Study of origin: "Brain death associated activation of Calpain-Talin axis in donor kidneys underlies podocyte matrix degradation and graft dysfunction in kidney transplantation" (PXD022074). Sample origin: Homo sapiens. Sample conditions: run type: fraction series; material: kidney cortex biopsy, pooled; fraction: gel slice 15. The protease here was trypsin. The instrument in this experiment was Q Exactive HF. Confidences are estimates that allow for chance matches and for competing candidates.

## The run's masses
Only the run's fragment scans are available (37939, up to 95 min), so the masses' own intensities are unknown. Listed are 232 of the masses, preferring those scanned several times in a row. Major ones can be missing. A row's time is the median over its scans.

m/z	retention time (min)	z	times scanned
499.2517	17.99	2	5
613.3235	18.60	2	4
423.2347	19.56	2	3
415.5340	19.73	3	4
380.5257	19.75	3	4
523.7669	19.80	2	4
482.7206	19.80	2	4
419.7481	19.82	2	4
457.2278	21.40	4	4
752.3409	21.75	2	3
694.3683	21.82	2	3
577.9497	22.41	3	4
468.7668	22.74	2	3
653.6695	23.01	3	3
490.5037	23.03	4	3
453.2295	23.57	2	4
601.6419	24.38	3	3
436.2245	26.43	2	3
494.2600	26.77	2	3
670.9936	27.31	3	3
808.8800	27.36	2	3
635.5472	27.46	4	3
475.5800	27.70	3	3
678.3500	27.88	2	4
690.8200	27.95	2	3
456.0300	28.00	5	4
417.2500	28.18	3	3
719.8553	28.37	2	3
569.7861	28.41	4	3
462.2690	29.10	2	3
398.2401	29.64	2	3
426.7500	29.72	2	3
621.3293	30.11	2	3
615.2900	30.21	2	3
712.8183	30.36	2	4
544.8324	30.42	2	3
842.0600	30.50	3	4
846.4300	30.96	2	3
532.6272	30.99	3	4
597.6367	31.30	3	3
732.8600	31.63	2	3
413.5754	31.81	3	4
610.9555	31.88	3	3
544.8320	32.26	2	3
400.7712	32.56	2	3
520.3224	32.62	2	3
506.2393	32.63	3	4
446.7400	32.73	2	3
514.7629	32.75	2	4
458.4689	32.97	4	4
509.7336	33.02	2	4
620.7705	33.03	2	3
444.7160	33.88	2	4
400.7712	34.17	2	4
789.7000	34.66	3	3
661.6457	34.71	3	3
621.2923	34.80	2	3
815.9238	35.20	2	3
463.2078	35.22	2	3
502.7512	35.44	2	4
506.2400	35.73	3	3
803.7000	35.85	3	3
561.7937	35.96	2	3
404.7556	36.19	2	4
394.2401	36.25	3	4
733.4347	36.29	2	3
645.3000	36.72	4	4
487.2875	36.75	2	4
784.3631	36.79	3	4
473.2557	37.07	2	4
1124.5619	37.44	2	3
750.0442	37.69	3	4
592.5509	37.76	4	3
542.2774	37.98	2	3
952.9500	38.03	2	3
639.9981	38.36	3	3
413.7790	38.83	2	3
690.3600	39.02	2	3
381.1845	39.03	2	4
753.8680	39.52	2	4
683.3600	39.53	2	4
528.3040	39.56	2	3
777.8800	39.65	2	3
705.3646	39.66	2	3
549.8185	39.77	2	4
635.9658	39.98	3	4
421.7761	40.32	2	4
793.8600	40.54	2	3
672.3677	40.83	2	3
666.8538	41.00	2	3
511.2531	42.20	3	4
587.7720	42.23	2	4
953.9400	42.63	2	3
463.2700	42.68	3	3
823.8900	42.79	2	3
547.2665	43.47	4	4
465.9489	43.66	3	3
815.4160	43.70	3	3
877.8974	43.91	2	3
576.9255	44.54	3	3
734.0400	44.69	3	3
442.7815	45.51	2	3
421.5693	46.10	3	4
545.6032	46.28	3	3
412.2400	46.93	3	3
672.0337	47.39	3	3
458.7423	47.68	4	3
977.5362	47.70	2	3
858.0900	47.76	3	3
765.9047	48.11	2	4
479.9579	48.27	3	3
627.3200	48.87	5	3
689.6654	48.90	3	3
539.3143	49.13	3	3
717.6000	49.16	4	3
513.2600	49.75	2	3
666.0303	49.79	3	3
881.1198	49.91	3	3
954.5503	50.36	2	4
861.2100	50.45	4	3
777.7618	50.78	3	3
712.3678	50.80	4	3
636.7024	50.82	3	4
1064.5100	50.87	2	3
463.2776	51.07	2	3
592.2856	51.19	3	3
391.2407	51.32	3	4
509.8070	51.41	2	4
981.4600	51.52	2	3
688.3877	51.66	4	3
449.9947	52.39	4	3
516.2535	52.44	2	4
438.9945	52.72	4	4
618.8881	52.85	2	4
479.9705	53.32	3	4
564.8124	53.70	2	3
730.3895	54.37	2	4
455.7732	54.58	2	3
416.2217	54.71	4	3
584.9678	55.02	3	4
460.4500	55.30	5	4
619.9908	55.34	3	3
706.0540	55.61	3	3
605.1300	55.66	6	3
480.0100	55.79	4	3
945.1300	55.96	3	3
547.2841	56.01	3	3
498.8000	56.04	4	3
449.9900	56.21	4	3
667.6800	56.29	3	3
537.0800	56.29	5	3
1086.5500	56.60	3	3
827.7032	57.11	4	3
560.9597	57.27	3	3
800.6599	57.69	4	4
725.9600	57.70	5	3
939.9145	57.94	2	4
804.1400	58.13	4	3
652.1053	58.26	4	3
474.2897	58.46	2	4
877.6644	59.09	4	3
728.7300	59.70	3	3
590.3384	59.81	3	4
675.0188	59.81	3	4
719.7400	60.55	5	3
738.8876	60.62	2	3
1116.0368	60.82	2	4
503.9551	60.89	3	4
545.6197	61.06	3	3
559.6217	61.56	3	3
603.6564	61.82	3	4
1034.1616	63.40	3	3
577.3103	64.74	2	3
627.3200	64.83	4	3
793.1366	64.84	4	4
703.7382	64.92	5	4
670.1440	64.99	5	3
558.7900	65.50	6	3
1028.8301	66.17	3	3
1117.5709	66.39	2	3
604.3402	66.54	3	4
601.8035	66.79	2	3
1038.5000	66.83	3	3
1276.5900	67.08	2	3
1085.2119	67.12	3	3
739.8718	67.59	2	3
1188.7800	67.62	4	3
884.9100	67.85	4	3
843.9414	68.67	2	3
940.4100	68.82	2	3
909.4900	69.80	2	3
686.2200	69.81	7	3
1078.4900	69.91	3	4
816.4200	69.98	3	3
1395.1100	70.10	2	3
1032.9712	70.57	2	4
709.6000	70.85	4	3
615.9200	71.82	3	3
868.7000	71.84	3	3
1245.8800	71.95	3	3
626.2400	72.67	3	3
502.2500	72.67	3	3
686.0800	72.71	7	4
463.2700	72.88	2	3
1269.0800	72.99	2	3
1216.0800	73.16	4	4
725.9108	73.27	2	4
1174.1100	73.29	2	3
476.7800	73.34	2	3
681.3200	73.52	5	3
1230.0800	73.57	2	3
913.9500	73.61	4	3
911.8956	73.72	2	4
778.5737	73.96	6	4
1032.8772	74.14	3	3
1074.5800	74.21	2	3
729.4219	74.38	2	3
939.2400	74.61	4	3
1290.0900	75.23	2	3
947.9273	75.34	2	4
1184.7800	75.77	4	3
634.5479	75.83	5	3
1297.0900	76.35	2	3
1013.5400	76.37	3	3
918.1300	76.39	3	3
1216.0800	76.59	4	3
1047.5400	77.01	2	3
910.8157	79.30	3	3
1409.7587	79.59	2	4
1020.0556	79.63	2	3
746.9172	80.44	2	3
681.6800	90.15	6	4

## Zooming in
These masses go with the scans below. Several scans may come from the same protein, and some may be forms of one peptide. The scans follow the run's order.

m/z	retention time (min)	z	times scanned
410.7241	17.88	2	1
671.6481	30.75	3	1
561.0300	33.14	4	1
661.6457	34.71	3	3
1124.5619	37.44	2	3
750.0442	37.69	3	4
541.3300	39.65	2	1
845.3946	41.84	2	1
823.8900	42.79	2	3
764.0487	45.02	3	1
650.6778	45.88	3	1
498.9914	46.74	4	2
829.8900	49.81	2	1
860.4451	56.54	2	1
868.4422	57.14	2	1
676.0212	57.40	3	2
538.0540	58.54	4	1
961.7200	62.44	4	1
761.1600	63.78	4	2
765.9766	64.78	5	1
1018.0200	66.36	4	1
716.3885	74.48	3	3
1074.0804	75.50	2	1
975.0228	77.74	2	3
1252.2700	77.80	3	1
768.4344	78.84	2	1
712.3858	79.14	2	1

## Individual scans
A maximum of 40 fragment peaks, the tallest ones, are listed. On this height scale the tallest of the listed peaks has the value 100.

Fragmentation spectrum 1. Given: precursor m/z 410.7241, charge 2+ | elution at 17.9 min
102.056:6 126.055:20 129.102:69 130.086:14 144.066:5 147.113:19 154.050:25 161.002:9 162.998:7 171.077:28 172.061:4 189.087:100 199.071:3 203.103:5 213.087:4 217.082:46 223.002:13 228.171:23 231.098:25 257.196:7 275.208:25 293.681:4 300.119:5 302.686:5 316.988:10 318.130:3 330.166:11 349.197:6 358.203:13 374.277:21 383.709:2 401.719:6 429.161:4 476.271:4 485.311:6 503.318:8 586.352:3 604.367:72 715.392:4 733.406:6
Ion assignments: 147.113 y1 | 275.208 y2 | 374.277 y3 | 503.318 y4 | 604.367 y5 | 302.686 y5^2 | 733.406 y6 | 217.082 b2 | 318.130 b3 | 129.102 y1-18 | 130.086 y1-17 | 257.196 y2-18 | 485.311 y4-18 | 586.352 y5-18 | 293.681 y5-18^2 | 715.392 y6-18 | 358.203 y6-18^2 | 199.071 b2-18 | 300.119 b3-18 | 429.161 b4-18 | 189.087 a2 | 401.719 precursor-18^2 | 203.103 internal ET-28 | 213.087 internal ET-18 | 228.171 internal VK | 231.098 internal ET | 330.166 internal TEV | 102.056 Imm-E
Best candidate: SETEVKK 99%

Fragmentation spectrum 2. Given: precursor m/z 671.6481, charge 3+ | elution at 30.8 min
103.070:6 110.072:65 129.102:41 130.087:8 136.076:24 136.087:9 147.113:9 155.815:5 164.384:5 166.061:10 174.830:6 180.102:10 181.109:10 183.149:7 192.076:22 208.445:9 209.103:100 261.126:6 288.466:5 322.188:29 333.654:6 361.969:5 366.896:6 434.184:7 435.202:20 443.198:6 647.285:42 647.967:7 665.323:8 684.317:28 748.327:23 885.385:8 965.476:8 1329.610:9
Ion assignments: 147.113 y1 | 435.202 y3 | 647.285 y5 | 748.327 y6 | 885.385 y7 | 443.198 y7^2 | 1329.610 y11 | 665.323 y11^2 | 647.967 y16^3 | 209.103 b2 | 322.188 b3 | 684.317 b6 | 965.476 b9 | 129.102 y1-18 | 130.087 y1-17 | 434.184 y7-18^2 | 333.654 b6-18^2 | 181.109 a2 | 261.126 internal LM(+15.99) | 110.072 Imm-H | 136.076 Imm-Y
Best candidate: AHLM(+15.99)SQPLAYHTPDC(+71.04)NK 75%; alternatively something else 25%

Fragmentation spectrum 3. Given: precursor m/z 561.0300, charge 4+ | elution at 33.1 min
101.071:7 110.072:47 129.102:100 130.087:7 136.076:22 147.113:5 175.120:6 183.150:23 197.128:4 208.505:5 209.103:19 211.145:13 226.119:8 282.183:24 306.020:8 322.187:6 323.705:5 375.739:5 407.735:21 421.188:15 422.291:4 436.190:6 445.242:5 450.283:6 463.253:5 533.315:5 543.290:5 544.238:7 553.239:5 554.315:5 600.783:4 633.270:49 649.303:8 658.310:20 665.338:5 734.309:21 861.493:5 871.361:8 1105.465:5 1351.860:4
Ion assignments: 147.113 y1 | 421.188 y3 | 633.270 y5 | 734.309 y6 | 871.361 y7 | 436.190 y7^2 | 1105.465 y9 | 553.239 y9^2 | 658.310 y11^2 | 450.283 b4 | 282.183 b5^2 | 463.253 b8^2 | 129.102 y1-18 | 130.087 y1-17 | 544.238 y9-18^2 | 600.783 y10-18^2 | 649.303 y11-18^2 | 861.493 b8-64 | 422.291 a4 | 183.150 internal PL-28 | 209.103 internal AH | 211.145 internal PL | 226.119 internal QP | 322.187 internal AHL | 445.242 internal PLAY | 101.071 Imm-Q | 110.072 Imm-H | 136.076 Imm-Y
Best candidate: LKAHLM(+15.99)SQPLAYHTPDC(+57.02)NK at M+1 99%

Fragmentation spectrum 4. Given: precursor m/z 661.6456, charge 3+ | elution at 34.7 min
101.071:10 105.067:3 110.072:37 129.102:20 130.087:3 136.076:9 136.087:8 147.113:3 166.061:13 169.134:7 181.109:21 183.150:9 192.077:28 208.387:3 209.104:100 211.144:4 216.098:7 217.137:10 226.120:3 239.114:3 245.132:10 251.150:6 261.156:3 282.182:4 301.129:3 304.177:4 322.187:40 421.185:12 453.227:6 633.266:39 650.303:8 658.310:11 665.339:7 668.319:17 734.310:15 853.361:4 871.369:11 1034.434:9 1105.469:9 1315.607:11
Ion assignments: 147.113 y1 | 261.156 y2 | 421.185 y3 | 633.266 y5 | 734.310 y6 | 871.369 y7 | 1034.434 y8 | 1105.469 y9 | 1315.607 y11 | 658.310 y11^2 | 209.104 b2 | 322.187 b3 | 453.227 b4 | 668.319 b6 | 129.102 y1-18 | 130.087 y1-17 | 853.361 y7-18 | 304.177 b3-18 | 650.303 b6-18 | 181.109 a2 | 183.150 internal PL-28 | 211.144 internal PL | 216.098 internal SQ | 217.137 internal LM-28 | 226.120 internal QP | 239.114 internal HT | 245.132 internal LM | 251.150 internal HL | 282.182 internal PLA | 301.129 internal YH | 101.071 Imm-Q | 110.072 Imm-H | 136.076 Imm-Y
Best candidate: AHLMSQPLAYHTPDC(+57.02)NK 99%

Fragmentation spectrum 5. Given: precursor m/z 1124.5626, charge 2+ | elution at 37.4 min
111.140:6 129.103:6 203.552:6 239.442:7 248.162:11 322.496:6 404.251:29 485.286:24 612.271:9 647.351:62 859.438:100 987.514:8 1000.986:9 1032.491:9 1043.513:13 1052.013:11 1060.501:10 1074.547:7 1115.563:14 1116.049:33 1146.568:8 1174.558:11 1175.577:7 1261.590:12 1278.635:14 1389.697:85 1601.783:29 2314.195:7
Ion assignments: 248.162 y2 | 404.251 y4 | 647.351 y6 | 987.514 y9 | 1074.547 y10 | 1032.491 y19^2 | 485.286 b5 | 859.438 b8 | 1043.513 b10 | 1174.558 b11 | 1261.590 b12 | 1389.697 b13 | 1601.783 b15 | 1000.986 b19^2 | 129.103 y1-18 | 1146.568 a11 | 1115.563 precursor-18^2 | 1116.049 precursor-17^2
Best candidate: IASGRPYNPSMSKPDGWGVTK 99%

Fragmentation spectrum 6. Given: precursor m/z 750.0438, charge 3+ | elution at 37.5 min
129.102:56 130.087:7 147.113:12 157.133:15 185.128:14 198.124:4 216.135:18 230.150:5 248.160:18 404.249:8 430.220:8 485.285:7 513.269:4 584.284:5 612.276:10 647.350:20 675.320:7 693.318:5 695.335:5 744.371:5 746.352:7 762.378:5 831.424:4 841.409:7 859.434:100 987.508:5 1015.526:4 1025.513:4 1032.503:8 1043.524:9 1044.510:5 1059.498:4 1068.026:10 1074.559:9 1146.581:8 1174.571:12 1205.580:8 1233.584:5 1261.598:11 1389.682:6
The same neutral mass as scan 5, at another charge and at about the same time. Shared peaks include scan 5's b12, b13, y2, y4, y6, y9, y10 and y19^2.
Ion assignments: 147.113 y1 | 248.160 y2 | 404.249 y4 | 647.350 y6 | 762.378 y7 | 987.508 y9 | 1074.559 y10 | 1205.580 y11 | 695.335 y13^2 | 1032.503 y19^2 | 1068.026 y20^2 | 185.128 b2 | 485.285 b5 | 859.434 b8 | 430.220 b8^2 | 1043.524 b10 | 1174.571 b11 | 1261.598 b12 | 1389.682 b13 | 129.102 y1-18 | 130.087 y1-17 | 230.150 y2-18 | 841.409 y8-18 | 1059.498 y20-17^2 | 1025.513 b10-18 | 513.269 b10-18^2 | 157.133 a2 | 1015.526 a10 | 744.371 precursor-17^3 | 198.124 internal SK-18 | 216.135 internal SK | 612.276 internal PDGWGV
Best candidate: IASGRPYNPSMSKPDGWGVTK 99%

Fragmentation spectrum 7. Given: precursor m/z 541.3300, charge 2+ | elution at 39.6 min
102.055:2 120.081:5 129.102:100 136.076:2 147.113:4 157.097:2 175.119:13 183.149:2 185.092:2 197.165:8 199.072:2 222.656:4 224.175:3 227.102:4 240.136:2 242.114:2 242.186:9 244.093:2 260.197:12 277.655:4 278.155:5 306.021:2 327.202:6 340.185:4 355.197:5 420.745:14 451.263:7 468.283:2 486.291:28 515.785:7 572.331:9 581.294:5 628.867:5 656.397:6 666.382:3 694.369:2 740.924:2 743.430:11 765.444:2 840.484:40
Ion assignments: 147.113 y1 | 260.197 y2 | 486.291 y4 | 656.397 y6 | 743.430 y7 | 840.484 y8 | 420.745 y8^2 | 242.186 b2 | 468.283 b9^2 | 129.102 y1-18 | 224.175 b2-18 | 242.114 internal PSG | 340.185 internal LPE | 355.197 internal IPSG | 581.294 internal PSGLPE | 102.055 Imm-E
Best candidate: KIPSGLPELK 90%

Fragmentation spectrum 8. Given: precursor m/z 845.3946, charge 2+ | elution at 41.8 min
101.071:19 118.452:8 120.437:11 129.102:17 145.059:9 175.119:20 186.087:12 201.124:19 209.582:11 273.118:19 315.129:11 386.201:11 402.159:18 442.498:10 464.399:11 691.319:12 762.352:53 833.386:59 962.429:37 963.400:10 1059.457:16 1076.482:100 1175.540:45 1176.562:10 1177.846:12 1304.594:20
Ion assignments: 175.119 y1 | 691.319 y5 | 762.352 y6 | 833.386 y7 | 962.429 y8 | 1076.482 y9 | 1175.540 y10 | 1304.594 y11 | 201.124 b2 | 386.201 b4 | 1059.457 y9-17 | 145.059 internal SG | 186.087 internal GQ | 273.118 internal SGQ | 315.129 internal GQE | 402.159 internal SGQE | 101.071 Imm-Q
Best candidate: ISGQEVNEAAC(+57.02)D(+57.02)IAR 70%; alternatively something else 30%

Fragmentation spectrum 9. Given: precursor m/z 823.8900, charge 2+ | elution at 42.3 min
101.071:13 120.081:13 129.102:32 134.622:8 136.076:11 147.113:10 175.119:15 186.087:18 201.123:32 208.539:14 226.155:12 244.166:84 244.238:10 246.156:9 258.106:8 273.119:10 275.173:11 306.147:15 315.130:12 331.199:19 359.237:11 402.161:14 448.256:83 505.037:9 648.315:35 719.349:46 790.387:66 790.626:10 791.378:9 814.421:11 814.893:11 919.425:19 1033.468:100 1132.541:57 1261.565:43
Ion assignments: none made
Best candidate: not identified

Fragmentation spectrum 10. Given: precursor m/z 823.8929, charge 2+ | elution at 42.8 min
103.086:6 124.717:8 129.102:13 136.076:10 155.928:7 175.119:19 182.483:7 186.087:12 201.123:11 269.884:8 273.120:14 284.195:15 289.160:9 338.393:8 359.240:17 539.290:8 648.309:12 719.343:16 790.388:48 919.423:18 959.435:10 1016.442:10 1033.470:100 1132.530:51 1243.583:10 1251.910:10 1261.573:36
Ion assignments: none made
Best candidate: unidentified

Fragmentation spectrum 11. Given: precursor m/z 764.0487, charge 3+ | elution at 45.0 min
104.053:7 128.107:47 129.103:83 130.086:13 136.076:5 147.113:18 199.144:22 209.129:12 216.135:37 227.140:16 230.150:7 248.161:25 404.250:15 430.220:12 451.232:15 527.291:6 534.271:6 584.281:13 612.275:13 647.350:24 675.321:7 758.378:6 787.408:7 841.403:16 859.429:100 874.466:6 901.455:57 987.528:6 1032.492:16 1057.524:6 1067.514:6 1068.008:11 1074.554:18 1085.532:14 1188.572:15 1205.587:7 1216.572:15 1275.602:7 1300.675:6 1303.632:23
Compared with scan 5, the neutral mass is about 42.01 Da heavier. Shared peaks include that scan's y2, y4, y6, y9, y10 and y19^2. Shifted by that mass: that scan's b5 to 527.291, b8 to 901.455, b10 to 1085.532, b11 to 1216.572, b12 to 1303.632.
Ion assignments: 147.113 y1 | 248.161 y2 | 404.250 y4 | 647.350 y6 | 859.429 y8 | 430.220 y8^2 | 987.528 y9 | 1074.554 y10 | 1205.587 y11 | 1032.492 y19^2 | 1068.008 y20^2 | 227.140 b2 | 527.291 b5 | 787.408 b7 | 901.455 b8 | 451.232 b8^2 | 1085.532 b10 | 1216.572 b11 | 1303.632 b12 | 129.103 y1-18 | 130.086 y1-17 | 230.150 y2-18 | 1057.524 y10-17 | 1188.572 y11-17 | 1275.602 y12-17 | 209.129 b2-18 | 1067.514 b10-18 | 534.271 b10-18^2 | 128.107 a1 | 199.144 a2 | 758.378 precursor-17^3 | 216.135 internal SK | 612.275 internal PDGWGV | 104.053 Imm-M | 136.076 Imm-Y
Best candidate: (+42.01)-IASGRPYNPSMSKPDGWGVTK 85%; alternatively something else 15%

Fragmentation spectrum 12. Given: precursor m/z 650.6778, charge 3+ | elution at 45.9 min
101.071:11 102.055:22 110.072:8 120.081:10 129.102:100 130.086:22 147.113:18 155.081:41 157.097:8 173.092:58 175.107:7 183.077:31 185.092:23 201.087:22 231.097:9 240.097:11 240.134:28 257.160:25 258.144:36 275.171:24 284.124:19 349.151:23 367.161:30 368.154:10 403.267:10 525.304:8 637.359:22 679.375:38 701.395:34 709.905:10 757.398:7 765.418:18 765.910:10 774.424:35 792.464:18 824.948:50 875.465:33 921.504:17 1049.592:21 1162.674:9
Ion assignments: 147.113 y1 | 275.171 y2 | 403.267 y3 | 679.375 y5 | 792.464 y6 | 921.504 y7 | 1049.592 y8 | 525.304 y8^2 | 1162.674 y9 | 709.905 y11^2 | 774.424 y12^2 | 824.948 y13^2 | 875.465 y14^2 | 201.087 b2 | 129.102 y1-18 | 130.086 y1-17 | 257.160 y2-18 | 258.144 y2-17 | 637.359 y10-17^2 | 701.395 y11-17^2 | 765.418 y12-18^2 | 765.910 y12-17^2 | 183.077 b2-18 | 284.124 b3-18 | 102.055 a1 | 173.092 a2 | 231.097 internal TE | 101.071 Imm-Q | 120.081 Imm-F
Best candidate: EATTEQQLKELFEKQK 99%

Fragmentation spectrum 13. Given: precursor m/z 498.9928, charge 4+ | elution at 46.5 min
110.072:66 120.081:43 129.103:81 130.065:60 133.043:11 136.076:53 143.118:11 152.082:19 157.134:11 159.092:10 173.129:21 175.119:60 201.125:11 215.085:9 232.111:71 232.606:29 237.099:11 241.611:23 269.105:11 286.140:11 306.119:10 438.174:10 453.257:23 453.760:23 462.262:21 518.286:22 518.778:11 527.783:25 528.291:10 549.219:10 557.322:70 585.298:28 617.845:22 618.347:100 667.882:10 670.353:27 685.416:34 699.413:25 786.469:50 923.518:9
Ion assignments: 175.119 y1 | 557.322 y4 | 685.416 y5 | 786.469 y6 | 923.518 y7 | 462.262 y7^2 | 527.783 y8^2 | 585.298 y9^2 | 670.353 y11^2 | 237.099 b2 | 453.257 y7-18^2 | 518.778 y8-18^2 | 306.119 b3-18 | 549.219 b5-18 | 152.082 a1 | 269.105 internal MH | 286.140 internal GLD | 110.072 Imm-H | 159.092 Imm-W | 453.760 y7-18^2 M+1
Best candidate: (+42.01)-HGSWGSGLDMHTKPWVR 85%; alternatively something else 15%

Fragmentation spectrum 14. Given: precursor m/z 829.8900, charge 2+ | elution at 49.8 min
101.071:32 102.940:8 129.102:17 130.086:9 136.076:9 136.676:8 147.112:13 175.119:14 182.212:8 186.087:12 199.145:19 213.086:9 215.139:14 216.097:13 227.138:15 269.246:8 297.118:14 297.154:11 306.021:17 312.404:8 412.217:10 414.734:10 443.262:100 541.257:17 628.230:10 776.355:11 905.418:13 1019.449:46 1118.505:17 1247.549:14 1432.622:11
Ion assignments: 175.119 y1 | 776.355 y7 | 905.418 y8 | 1019.449 y9 | 1118.505 y10 | 1247.549 y11 | 1432.622 y13 | 227.138 b2 | 412.217 b4 | 541.257 b5 | 199.145 a2 | 101.071 Imm-Q
Best candidate: (+26.02)-ISGQEVNEAAC(+57.02)DIAR 35%; alternatively something else 65%

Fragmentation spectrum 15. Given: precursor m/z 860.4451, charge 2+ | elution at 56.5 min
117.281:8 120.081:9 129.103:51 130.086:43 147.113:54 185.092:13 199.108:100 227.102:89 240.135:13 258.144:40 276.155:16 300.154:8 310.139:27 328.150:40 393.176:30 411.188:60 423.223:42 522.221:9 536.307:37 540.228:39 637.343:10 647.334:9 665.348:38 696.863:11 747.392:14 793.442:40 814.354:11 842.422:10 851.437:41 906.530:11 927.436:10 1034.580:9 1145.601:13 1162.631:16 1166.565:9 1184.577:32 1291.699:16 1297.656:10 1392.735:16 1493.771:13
Ion assignments: 147.113 y1 | 276.155 y2 | 423.223 y3 | 536.307 y4 | 665.348 y5 | 793.442 y6 | 906.530 y7 | 1034.580 y8 | 1162.631 y9 | 1291.699 y10 | 1392.735 y11 | 696.863 y11^2 | 1493.771 y12 | 747.392 y12^2 | 227.102 b2 | 328.150 b3 | 814.354 b7 | 927.436 b8 | 1184.577 b10 | 1297.656 b11 | 129.103 y1-18 | 130.086 y1-17 | 258.144 y2-18 | 647.334 y5-18 | 1145.601 y9-17 | 637.343 y10-18^2 | 310.139 b3-18 | 411.188 b4-18 | 540.228 b5-18 | 1166.565 b10-18 | 199.108 a2 | 300.154 a3 | 851.437 precursor-18^2 | 120.081 Imm-F
Best candidate: (+26.02)-EATTEQQLKELFEK 90%

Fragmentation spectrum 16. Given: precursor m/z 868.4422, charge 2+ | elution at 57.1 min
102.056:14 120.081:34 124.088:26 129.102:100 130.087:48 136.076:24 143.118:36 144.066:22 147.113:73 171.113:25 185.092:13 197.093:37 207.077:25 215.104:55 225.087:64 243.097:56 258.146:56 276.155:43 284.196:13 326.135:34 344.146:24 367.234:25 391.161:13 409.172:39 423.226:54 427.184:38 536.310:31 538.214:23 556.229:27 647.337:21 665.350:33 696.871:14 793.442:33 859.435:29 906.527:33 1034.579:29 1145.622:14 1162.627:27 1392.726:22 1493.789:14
Compared with scan 15, this peptide measures about 15.99 Da heavier. Recurring here: scan 15's y5, y6, y7, y8, y9, y11, y11^2 and y12. Moved by the same mass: that scan's b2 to 243.097, b3 to 344.146.
Ion assignments: 147.113 y1 | 276.155 y2 | 423.226 y3 | 536.310 y4 | 665.350 y5 | 793.442 y6 | 906.527 y7 | 1034.579 y8 | 1162.627 y9 | 1392.726 y11 | 696.871 y11^2 | 1493.789 y12 | 243.097 b2 | 344.146 b3 | 129.102 y1-18 | 130.087 y1-17 | 258.146 y2-18 | 647.337 y5-18 | 1145.622 y9-17 | 225.087 b2-18 | 326.135 b3-18 | 427.184 b4-18 | 556.229 b5-18 | 144.066 a1 | 215.104 a2 | 859.435 precursor-18^2 | 102.056 Imm-E | 120.081 Imm-F
Best candidate: (+42.01)-EATTEQQLKELFEK 85%; alternatively something else 15%

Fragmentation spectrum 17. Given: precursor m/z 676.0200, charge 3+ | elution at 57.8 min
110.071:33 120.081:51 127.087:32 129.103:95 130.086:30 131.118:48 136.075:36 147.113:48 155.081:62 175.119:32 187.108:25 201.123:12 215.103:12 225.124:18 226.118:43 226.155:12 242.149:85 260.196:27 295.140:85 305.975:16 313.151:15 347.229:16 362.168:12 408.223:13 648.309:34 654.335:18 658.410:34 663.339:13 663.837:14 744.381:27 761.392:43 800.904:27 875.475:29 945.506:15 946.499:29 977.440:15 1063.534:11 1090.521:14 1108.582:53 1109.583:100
Ion assignments: 147.113 y1 | 260.196 y2 | 347.229 y3 | 658.410 y6 | 800.904 y14^2 | 155.081 b2 | 226.118 b3 | 313.151 b4 | 129.103 y1-18 | 130.086 y1-17 | 295.140 b4-18 | 408.223 b5-18 | 127.087 a2 | 201.123 internal SI | 110.071 Imm-H | 120.081 Imm-F
Best candidate: (+26.02)-AGASIIGVNC(+57.02)HFDPTISLK 90%

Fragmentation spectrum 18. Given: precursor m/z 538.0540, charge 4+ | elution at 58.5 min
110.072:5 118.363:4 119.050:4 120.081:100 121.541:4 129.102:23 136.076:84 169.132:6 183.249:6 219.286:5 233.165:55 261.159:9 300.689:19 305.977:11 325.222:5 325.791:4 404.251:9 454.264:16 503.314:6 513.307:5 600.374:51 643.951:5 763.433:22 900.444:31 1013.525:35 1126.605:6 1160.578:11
Ion assignments: 404.251 y3 | 503.314 y4 | 600.374 y5 | 300.689 y5^2 | 763.433 y6 | 261.159 b2 | 1160.578 b10 | 129.102 y1-18 | 1013.525 b9-18 | 233.165 a2 | 325.222 internal PVK | 454.264 internal PVKE | 120.081 Imm-F | 136.076 Imm-Y
Best candidate: FLGLTERDVELLYPVKEK 90%

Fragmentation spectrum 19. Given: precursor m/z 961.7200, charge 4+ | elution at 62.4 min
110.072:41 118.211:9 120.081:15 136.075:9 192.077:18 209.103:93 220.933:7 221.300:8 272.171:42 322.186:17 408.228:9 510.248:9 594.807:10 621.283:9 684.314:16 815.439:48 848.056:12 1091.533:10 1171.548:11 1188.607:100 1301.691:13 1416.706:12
Ion assignments: 272.171 y2 | 815.439 y7 | 408.228 y7^2 | 1091.533 y9 | 1188.607 y10 | 594.807 y10^2 | 1301.691 y11 | 1416.706 y12 | 209.103 b2 | 322.186 b3 | 684.314 b6 | 110.072 Imm-H | 120.081 Imm-F | 136.075 Imm-Y
Best candidate: AHLM(+15.99)SQPLAYHTPDC(+57.02)NKQGFIDLPEFPFGLEPR at M+2 75%; alternatively AHLM(+15.99)SQPLAYHTPDC(+57.02)N(+0.98)KQGFIDLPEFPFGLEPR at M+1 10%; alternatively something else 15%

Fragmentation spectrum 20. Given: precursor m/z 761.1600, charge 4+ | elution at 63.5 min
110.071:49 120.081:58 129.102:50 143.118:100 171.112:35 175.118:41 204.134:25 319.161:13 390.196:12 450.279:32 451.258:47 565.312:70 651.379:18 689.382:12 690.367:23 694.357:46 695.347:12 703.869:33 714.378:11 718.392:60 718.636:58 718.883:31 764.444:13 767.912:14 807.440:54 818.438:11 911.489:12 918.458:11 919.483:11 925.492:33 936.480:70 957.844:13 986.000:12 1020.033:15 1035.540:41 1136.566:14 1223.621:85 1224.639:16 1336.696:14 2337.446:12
Ion assignments: 175.118 y1 | 450.279 y3 | 565.312 y4 | 694.357 y5 | 807.440 y6 | 936.480 y7 | 1035.540 y8 | 1223.621 y10 | 1336.696 y11 | 986.000 y16^2 | 925.492 y23^3 | 957.844 y24^3 | 718.636 y24^4 | 171.112 b2 | 918.458 y7-18 | 143.118 a2 | 110.071 Imm-H | 120.081 Imm-F | 718.883 y24^4 M+1
Best candidate: GLPPTLLELHLDYN(+0.98)KISTVELEDFKR 60%; alternatively GLPPTLLELHLDYNKISTVELEDFKR at M+1 15%; alternatively something else 25%

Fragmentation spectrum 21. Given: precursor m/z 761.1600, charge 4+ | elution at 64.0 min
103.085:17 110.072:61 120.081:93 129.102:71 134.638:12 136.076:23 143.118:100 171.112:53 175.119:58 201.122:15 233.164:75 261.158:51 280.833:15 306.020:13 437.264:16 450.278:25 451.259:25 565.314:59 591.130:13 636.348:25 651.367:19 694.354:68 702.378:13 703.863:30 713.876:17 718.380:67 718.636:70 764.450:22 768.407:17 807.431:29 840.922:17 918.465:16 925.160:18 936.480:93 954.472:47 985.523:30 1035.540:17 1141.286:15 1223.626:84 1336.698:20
Ion assignments: 175.119 y1 | 450.278 y3 | 565.314 y4 | 694.354 y5 | 807.431 y6 | 936.480 y7 | 1035.540 y8 | 1223.626 y10 | 1336.698 y11 | 985.523 y16^2 | 925.160 y23^3 | 171.112 b2 | 918.465 y7-18 | 143.118 a2 | 201.122 internal IS | 651.367 internal PPTLLE | 110.072 Imm-H | 120.081 Imm-F | 136.076 Imm-Y
Best candidate: GLPPTLLELHLDYNKISTVELEDFKR at M+1 70%; alternatively GLPPTLLELHLDYN(+0.98)KISTVELEDFKR 20%

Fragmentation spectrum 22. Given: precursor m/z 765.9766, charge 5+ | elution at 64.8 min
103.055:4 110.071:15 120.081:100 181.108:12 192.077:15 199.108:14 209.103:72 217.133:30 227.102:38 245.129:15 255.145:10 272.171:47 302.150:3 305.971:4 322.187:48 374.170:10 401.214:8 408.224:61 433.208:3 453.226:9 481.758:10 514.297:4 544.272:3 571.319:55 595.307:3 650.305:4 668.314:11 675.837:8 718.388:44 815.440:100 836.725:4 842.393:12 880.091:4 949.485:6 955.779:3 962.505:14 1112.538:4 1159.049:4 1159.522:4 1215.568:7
Relative to scan 4, this peptide measures about 1842.93 Da heavier. Shared peaks include scan 4's b2, b3, b4 and b6.
Ion assignments: 272.171 y2 | 401.214 y3 | 514.297 y4 | 571.319 y5 | 718.388 y6 | 815.440 y7 | 408.224 y7^2 | 962.505 y8 | 481.758 y8^2 | 209.103 b2 | 322.187 b3 | 453.226 b4 | 668.314 b6 | 949.485 b9 | 675.837 b12^2 | 842.393 b22^3 | 880.091 b23^3 | 255.145 y2-17 | 650.305 b6-18 | 181.108 a2 | 199.108 internal TP | 217.133 internal FP-28 | 227.102 internal PE | 245.129 internal FP | 302.150 internal PFG | 374.170 internal PEF | 433.208 internal GFID | 544.272 internal PFGLE | 110.071 Imm-H | 120.081 Imm-F
Best candidate: AHLMSQPLAYHTPDC(+57.02)NKQGFIDLPEFPFGLEPR 99%

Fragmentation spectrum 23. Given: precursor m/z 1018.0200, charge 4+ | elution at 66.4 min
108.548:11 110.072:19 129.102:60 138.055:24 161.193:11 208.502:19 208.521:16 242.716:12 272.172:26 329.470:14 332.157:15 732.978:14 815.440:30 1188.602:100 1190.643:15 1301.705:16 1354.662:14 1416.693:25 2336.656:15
Ion assignments: 272.172 y2 | 815.440 y7 | 1188.602 y10 | 1301.705 y11 | 110.072 Imm-H
Best candidate: LKAHLMSQPLAYHTPDC(+57.02)NKQGFIDLPEFPFGLEPR at M+2 50%; alternatively LKAHLMSQPLAYHTPDC(+57.02)N(+0.98)KQGFIDLPEFPFGLEPR at M+1 5%; alternatively something else 45%

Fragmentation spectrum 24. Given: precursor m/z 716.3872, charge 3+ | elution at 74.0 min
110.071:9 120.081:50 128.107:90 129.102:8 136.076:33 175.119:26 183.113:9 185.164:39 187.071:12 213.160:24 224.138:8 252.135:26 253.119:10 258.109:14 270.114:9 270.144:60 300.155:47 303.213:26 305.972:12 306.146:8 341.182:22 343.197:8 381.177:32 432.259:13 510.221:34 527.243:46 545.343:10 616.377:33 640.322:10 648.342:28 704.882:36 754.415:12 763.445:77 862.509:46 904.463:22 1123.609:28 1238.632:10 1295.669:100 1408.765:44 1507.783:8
Ion assignments: 175.119 y1 | 303.213 y2 | 432.259 y3 | 545.343 y4 | 616.377 y5 | 763.445 y6 | 862.509 y7 | 1123.609 y10 | 1238.632 y11 | 1295.669 y12 | 648.342 y12^2 | 1408.765 y13 | 704.882 y13^2 | 754.415 y14^2 | 270.144 b2 | 341.182 b3 | 527.243 b5 | 640.322 b6 | 252.135 b2-18 | 253.119 b2-17 | 381.177 b4-17 | 510.221 b5-17 | 128.107 a1 | 185.164 internal IV-28 | 187.071 internal GE | 213.160 internal IV | 258.109 internal AGE | 300.155 internal GEI | 120.081 Imm-F
Best candidate: (+42.01)-LNAGEIVIGDGGFVFALEKR 80%; alternatively something else 20%

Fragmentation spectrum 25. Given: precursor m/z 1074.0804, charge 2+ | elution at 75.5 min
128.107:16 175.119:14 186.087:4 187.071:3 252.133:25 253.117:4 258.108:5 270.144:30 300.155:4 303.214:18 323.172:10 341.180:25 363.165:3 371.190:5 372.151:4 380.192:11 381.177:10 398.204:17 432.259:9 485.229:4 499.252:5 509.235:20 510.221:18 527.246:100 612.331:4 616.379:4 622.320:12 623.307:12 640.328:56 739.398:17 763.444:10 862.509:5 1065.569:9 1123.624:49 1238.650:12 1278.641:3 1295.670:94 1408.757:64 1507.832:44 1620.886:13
Ion assignments: 175.119 y1 | 303.214 y2 | 432.259 y3 | 616.379 y5 | 763.444 y6 | 862.509 y7 | 1123.624 y10 | 1238.650 y11 | 1295.670 y12 | 1408.757 y13 | 1507.832 y14 | 270.144 b2 | 341.180 b3 | 398.204 b4 | 527.246 b5 | 640.328 b6 | 739.398 b7 | 1278.641 y12-17 | 252.133 b2-18 | 253.117 b2-17 | 323.172 b3-18 | 380.192 b4-18 | 381.177 b4-17 | 509.235 b5-18 | 510.221 b5-17 | 622.320 b6-18 | 623.307 b6-17 | 128.107 a1 | 499.252 a5 | 612.331 a6 | 1065.569 precursor-17^2 | 186.087 internal NA | 187.071 internal GE | 258.108 internal AGE | 300.155 internal GEI | 371.190 internal AGEI | 372.151 internal NAGE
Best candidate: (+42.01)-LNAGEIVIGDGGFVFALEKR 50%; alternatively something else 50%

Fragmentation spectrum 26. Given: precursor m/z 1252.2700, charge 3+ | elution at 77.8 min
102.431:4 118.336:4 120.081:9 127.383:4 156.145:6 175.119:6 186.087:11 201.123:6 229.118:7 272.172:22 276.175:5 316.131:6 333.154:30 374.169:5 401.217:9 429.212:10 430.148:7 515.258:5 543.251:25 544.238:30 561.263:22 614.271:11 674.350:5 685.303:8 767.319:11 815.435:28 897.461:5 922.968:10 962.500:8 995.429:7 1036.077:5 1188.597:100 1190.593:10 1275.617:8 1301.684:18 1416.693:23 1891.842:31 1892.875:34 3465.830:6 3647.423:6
Against scan 22, this peptide measures about 71.06 Da lighter. Recurring here: that scan's y2, y3, y7 and y8.
Ion assignments: 175.119 y1 | 272.172 y2 | 401.217 y3 | 815.435 y7 | 962.500 y8 | 1188.597 y10 | 1301.684 y11 | 1416.693 y12 | 922.968 y16-17^2 | 1275.617 b22-17^2 | 186.087 internal QG | 201.123 internal ID-28 | 229.118 internal ID | 333.154 internal QGF | 374.169 internal PEF | 120.081 Imm-F
Best candidate: HLMSQPLAYHTPDC(+57.02)NKQGFIDLPEFPFGLEPR 90%

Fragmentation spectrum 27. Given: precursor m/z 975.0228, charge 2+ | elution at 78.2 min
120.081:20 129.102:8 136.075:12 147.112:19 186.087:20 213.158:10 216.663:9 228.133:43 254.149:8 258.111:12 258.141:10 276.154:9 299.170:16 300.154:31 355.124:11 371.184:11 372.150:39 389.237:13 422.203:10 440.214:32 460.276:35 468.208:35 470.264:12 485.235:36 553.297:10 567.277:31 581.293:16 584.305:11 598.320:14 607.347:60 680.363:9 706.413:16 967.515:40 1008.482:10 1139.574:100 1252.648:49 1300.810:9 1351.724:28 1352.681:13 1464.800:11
Ion assignments: 147.112 y1 | 276.154 y2 | 389.237 y3 | 460.276 y4 | 607.347 y5 | 706.413 y6 | 967.515 y9 | 1139.574 y11 | 1252.648 y12 | 1351.724 y13 | 1464.800 y14 | 228.133 b2 | 299.170 b3 | 485.235 b5 | 598.320 b6 | 129.102 y1-18 | 258.141 y2-18 | 468.208 b5-17 | 581.293 b6-17 | 680.363 b7-17 | 186.087 internal NA | 213.158 internal IV | 300.154 internal GEI | 372.150 internal NAGE | 120.081 Imm-F
Best candidate: LNAGEIVIGDGGFVFALEK 99%

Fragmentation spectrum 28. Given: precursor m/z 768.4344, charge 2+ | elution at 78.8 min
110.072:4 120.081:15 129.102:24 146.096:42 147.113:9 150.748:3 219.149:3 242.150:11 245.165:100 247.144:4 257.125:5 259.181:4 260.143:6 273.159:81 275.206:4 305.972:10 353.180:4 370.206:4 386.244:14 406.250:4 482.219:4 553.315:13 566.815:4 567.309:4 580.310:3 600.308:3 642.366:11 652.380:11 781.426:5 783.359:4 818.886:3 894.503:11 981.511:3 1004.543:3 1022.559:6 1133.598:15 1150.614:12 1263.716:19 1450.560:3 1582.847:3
Ion assignments: 147.113 y1 | 275.206 y2 | 406.250 y3 | 553.315 y4 | 652.380 y5 | 781.426 y6 | 894.503 y7 | 1022.559 y8 | 1150.614 y9 | 1263.716 y10 | 273.159 b2 | 386.244 b3 | 642.366 b5 | 129.102 y1-18 | 1004.543 y8-18 | 1133.598 y9-17 | 566.815 y9-18^2 | 567.309 y9-17^2 | 245.165 a2 | 219.149 internal VF-28 | 242.150 internal LQ | 247.144 internal VF | 257.125 internal QQ | 260.143 internal MK | 370.206 internal LQQ | 120.081 Imm-F
Best candidate: (+26.02)-VFLQQLEVFMKK 85%; alternatively something else 15%

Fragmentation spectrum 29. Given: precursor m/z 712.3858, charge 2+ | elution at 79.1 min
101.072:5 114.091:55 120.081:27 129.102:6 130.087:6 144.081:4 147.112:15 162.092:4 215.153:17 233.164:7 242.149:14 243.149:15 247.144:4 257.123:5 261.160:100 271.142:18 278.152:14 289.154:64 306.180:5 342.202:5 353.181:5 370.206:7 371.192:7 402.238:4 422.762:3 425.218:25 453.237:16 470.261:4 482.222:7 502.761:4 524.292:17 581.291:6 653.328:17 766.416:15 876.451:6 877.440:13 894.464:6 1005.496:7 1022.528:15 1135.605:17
Ion assignments: 147.112 y1 | 278.152 y2 | 425.218 y3 | 524.292 y4 | 653.328 y5 | 766.416 y6 | 894.464 y7 | 1022.528 y8 | 1135.605 y9 | 289.154 b2 | 402.238 b3 | 129.102 y1-18 | 130.087 y1-17 | 876.451 y7-18 | 877.440 y7-17 | 1005.496 y8-17 | 502.761 y8-18^2 | 271.142 b2-18 | 114.091 a1 | 261.160 a2 | 242.149 internal LQ | 247.144 internal VF | 257.123 internal QQ | 342.202 internal LEV | 353.181 internal QLE-18 | 370.206 internal LQQ | 371.192 internal QLE | 470.261 internal QLEV | 101.072 Imm-Q | 120.081 Imm-F
Best candidate: (+42.01)-VFLQQLEVFMK 80%; alternatively something else 20%

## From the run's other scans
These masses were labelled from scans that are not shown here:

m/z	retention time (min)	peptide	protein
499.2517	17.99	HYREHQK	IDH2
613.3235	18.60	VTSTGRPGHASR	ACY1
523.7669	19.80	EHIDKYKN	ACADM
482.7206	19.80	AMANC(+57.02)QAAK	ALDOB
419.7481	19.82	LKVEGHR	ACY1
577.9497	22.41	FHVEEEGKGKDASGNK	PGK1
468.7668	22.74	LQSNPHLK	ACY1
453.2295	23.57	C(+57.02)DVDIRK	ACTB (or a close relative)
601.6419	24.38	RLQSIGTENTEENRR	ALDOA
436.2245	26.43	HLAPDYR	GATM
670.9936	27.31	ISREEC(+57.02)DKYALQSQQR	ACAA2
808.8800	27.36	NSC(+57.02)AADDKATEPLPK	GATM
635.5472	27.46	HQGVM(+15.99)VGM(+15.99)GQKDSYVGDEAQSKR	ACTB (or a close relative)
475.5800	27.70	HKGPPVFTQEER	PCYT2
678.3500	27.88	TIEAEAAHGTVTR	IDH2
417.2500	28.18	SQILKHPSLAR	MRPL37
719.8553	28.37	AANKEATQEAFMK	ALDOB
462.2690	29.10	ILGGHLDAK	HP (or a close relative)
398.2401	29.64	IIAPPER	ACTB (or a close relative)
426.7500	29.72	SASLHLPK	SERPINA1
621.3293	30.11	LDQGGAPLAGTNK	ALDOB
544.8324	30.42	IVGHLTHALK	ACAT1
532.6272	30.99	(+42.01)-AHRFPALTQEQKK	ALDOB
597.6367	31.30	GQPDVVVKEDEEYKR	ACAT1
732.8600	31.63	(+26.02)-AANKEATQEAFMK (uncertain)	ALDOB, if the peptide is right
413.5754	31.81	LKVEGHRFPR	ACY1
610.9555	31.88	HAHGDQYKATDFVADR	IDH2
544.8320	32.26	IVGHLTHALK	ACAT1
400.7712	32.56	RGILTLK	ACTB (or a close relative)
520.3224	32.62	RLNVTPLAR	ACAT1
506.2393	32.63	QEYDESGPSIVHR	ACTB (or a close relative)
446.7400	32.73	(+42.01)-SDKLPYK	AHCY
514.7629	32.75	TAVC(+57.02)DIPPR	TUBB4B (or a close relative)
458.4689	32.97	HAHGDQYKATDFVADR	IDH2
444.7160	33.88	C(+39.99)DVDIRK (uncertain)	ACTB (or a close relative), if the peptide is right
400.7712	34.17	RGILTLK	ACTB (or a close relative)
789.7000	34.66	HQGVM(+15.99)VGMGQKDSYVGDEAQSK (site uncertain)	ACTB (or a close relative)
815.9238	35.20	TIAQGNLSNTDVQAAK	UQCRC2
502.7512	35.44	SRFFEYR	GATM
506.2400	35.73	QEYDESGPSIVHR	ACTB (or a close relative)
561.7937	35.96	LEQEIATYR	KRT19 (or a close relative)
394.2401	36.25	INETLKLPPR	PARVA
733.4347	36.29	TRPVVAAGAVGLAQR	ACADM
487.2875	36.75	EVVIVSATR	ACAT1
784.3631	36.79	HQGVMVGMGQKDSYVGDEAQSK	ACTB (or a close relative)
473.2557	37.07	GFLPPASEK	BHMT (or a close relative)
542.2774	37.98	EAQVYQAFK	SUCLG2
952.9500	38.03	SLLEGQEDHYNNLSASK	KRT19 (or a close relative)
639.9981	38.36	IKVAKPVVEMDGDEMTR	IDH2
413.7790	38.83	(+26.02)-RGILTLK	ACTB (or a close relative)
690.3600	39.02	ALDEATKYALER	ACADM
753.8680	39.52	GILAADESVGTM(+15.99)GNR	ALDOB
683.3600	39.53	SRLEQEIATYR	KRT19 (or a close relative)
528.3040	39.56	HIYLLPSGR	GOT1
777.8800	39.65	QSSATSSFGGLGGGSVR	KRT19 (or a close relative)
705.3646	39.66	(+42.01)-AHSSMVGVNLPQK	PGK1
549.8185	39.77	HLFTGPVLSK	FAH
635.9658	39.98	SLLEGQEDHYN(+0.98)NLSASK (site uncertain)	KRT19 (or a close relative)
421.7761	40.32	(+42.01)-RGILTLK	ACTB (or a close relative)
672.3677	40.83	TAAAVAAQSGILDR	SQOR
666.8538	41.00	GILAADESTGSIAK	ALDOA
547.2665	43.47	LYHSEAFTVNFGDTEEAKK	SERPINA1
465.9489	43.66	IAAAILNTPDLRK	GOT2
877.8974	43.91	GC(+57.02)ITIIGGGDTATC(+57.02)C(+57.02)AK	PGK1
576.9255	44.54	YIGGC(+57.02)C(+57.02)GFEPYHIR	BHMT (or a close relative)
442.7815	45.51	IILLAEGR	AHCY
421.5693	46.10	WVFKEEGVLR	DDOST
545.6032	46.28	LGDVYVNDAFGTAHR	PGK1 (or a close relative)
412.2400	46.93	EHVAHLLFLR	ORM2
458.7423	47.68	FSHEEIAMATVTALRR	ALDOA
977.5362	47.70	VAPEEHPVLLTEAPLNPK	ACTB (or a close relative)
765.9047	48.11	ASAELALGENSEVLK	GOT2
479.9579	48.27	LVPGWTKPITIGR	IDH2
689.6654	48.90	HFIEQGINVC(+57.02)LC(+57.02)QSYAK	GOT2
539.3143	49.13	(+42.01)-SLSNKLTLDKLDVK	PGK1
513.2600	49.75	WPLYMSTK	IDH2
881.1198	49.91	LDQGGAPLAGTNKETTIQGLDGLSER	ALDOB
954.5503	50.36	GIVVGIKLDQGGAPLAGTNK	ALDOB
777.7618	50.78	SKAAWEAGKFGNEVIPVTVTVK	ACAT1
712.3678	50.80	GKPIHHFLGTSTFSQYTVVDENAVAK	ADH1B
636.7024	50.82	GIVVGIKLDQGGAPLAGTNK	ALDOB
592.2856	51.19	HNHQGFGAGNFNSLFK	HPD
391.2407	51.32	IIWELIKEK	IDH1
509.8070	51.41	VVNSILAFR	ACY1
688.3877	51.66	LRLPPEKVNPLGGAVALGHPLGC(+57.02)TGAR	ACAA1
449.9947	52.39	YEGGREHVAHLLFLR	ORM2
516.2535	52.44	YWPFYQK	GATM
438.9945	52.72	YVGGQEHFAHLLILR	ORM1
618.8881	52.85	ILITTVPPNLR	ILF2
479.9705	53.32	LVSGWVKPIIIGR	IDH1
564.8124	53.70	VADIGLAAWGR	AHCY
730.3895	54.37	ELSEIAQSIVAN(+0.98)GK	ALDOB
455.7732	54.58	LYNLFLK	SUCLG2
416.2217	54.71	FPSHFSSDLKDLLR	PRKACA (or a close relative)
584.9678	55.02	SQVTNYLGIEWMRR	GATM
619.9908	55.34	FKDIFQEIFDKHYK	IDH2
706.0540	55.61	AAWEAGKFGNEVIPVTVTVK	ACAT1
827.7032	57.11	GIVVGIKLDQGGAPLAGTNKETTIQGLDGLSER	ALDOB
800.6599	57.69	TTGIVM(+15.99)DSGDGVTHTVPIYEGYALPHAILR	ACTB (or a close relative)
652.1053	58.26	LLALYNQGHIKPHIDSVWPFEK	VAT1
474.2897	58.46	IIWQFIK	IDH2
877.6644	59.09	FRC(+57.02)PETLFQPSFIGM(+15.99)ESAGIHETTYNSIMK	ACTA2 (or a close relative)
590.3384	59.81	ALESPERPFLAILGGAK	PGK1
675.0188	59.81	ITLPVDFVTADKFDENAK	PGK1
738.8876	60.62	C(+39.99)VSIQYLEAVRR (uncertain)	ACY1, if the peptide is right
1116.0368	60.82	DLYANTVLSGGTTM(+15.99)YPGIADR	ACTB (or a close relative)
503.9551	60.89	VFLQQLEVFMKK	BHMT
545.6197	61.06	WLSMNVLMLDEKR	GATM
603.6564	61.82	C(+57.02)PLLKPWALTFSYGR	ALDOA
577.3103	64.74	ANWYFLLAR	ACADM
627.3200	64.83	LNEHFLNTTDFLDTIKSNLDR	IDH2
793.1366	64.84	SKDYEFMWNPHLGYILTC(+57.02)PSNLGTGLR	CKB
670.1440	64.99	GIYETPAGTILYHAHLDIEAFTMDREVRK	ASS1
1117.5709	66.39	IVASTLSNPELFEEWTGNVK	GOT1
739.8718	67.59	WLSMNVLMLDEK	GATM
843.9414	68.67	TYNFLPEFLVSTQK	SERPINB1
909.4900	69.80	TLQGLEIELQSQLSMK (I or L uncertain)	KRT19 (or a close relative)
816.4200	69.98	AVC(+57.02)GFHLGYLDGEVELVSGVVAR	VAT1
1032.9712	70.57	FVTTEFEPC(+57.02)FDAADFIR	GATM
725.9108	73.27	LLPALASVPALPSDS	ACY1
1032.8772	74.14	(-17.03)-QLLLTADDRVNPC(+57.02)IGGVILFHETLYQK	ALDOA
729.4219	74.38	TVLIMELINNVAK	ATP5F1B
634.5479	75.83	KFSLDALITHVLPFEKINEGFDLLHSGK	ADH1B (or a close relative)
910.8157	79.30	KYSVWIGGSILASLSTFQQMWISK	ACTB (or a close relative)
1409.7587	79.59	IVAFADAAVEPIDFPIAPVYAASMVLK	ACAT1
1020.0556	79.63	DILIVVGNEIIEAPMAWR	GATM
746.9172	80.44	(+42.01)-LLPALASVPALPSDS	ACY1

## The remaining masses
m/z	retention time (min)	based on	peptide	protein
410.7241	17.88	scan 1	SETEVKK	BHMT
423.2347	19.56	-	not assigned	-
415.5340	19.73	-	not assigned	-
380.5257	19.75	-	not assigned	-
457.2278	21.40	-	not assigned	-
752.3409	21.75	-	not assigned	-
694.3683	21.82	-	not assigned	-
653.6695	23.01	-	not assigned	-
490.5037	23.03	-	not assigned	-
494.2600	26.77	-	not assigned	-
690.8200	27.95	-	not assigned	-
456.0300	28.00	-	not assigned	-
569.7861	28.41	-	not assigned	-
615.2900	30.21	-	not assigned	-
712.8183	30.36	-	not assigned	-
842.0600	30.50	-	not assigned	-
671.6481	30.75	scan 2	AHLM(+15.99)SQPLAYHTPDC(+71.04)NK (uncertain)	BHMT, if the peptide is right
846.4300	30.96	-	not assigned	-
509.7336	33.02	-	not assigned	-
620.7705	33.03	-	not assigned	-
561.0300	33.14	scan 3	LKAHLM(+15.99)SQPLAYHTPDC(+57.02)NK at M+1	BHMT
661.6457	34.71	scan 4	AHLMSQPLAYHTPDC(+57.02)NK	BHMT
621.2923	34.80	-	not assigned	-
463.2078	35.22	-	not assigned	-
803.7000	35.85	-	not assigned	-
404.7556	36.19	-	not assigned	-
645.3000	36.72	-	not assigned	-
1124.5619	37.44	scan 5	IASGRPYNPSMSKPDGWGVTK	BHMT
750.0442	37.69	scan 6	IASGRPYNPSMSKPDGWGVTK	BHMT
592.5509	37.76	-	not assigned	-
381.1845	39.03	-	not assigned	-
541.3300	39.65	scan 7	KIPSGLPELK	ASPN
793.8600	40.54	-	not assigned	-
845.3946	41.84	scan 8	ISGQEVNEAAC(+57.02)D(+57.02)IAR (uncertain)	BHMT, if the peptide is right
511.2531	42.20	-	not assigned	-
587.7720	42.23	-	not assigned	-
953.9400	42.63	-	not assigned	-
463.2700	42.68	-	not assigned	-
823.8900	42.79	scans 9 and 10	not assigned	-
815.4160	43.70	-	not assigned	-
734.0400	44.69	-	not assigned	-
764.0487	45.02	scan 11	(+42.01)-IASGRPYNPSMSKPDGWGVTK	BHMT
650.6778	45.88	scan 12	EATTEQQLKELFEKQK	BHMT
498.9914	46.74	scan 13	(+42.01)-HGSWGSGLDMHTKPWVR	BHMT
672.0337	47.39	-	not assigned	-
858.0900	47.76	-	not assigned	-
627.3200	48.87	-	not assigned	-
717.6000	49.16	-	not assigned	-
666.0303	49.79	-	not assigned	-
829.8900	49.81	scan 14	(+26.02)-ISGQEVNEAAC(+57.02)DIAR (only a guess)	BHMT, if the peptide is right
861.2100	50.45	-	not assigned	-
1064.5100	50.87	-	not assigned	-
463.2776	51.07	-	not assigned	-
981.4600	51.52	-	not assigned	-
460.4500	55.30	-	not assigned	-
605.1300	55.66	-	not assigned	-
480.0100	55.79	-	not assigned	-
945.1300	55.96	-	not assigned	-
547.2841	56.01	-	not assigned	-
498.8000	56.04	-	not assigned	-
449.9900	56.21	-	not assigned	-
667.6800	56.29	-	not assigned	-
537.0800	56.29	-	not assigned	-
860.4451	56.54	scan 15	(+26.02)-EATTEQQLKELFEK	BHMT
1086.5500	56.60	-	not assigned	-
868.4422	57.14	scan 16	(+42.01)-EATTEQQLKELFEK	BHMT
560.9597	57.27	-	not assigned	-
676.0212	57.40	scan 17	(+26.02)-AGASIIGVNC(+57.02)HFDPTISLK	BHMT
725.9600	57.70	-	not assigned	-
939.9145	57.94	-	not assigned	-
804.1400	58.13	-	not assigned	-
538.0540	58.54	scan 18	FLGLTERDVELLYPVKEK	EPHX1
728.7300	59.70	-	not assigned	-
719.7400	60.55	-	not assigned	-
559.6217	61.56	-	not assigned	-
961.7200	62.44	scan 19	AHLM(+15.99)SQPLAYHTPDC(+57.02)NKQGFIDLPEFPFGLEPR at M+2 (uncertain)	BHMT
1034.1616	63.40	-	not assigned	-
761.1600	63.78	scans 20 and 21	GLPPTLLELHLDYNKISTVELEDFKR at M+1 (uncertain)	ASPN
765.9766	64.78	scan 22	AHLMSQPLAYHTPDC(+57.02)NKQGFIDLPEFPFGLEPR	BHMT
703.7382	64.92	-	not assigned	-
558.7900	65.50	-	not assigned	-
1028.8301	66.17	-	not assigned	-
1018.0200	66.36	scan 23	LKAHLMSQPLAYHTPDC(+57.02)NKQGFIDLPEFPFGLEPR at M+2 (uncertain)	BHMT, if the peptide is right
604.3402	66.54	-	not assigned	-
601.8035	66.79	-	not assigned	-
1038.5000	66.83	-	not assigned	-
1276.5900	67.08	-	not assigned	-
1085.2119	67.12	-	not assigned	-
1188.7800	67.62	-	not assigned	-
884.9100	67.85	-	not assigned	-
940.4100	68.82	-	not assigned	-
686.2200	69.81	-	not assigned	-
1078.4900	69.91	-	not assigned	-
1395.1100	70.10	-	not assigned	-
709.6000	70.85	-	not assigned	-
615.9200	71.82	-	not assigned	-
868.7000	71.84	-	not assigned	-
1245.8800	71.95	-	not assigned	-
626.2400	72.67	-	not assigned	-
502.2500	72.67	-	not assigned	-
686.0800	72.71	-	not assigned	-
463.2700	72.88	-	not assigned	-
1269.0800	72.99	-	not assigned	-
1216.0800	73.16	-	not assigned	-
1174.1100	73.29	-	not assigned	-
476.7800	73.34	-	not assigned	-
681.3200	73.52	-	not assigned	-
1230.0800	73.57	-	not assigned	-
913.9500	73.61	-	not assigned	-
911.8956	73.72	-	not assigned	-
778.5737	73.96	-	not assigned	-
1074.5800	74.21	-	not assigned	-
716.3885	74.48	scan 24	(+42.01)-LNAGEIVIGDGGFVFALEKR (uncertain)	BHMT, if the peptide is right
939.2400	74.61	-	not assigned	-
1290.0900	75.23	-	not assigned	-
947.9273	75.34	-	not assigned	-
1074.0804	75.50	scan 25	(+42.01)-LNAGEIVIGDGGFVFALEKR (only a guess)	BHMT, if the peptide is right
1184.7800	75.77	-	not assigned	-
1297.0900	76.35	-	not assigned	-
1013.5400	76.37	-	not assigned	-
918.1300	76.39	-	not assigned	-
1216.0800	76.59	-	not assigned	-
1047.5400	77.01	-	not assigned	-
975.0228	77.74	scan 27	LNAGEIVIGDGGFVFALEK	BHMT
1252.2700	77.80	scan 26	HLMSQPLAYHTPDC(+57.02)NKQGFIDLPEFPFGLEPR	BHMT
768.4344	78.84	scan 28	(+26.02)-VFLQQLEVFMKK	BHMT
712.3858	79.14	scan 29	(+42.01)-VFLQQLEVFMK (uncertain)	BHMT, if the peptide is right
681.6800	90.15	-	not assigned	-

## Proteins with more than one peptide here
- Scans 1, 3, 4, 5, 6, 11, 12, 13, 15, 16, 17, 19, 22, 26, 27 and 28: 12 peptides of Betaine--homocysteine S-methyltransferase 1 (BHMT, Q93088). These scans cover residues 17-35, 133-151, 208-226, 240-274, 328-344, 357-377 and 387-402 of its 406 residues. Scans 2, 8, 14, 23, 24, 25 and 29 may belong here too.
- Scans 7 and 21: 2 peptides of Asporin (ASPN, Q9BXN1). These scans cover residues 238-263 and 303-312 of its 380 residues. Scan 20 may belong here too.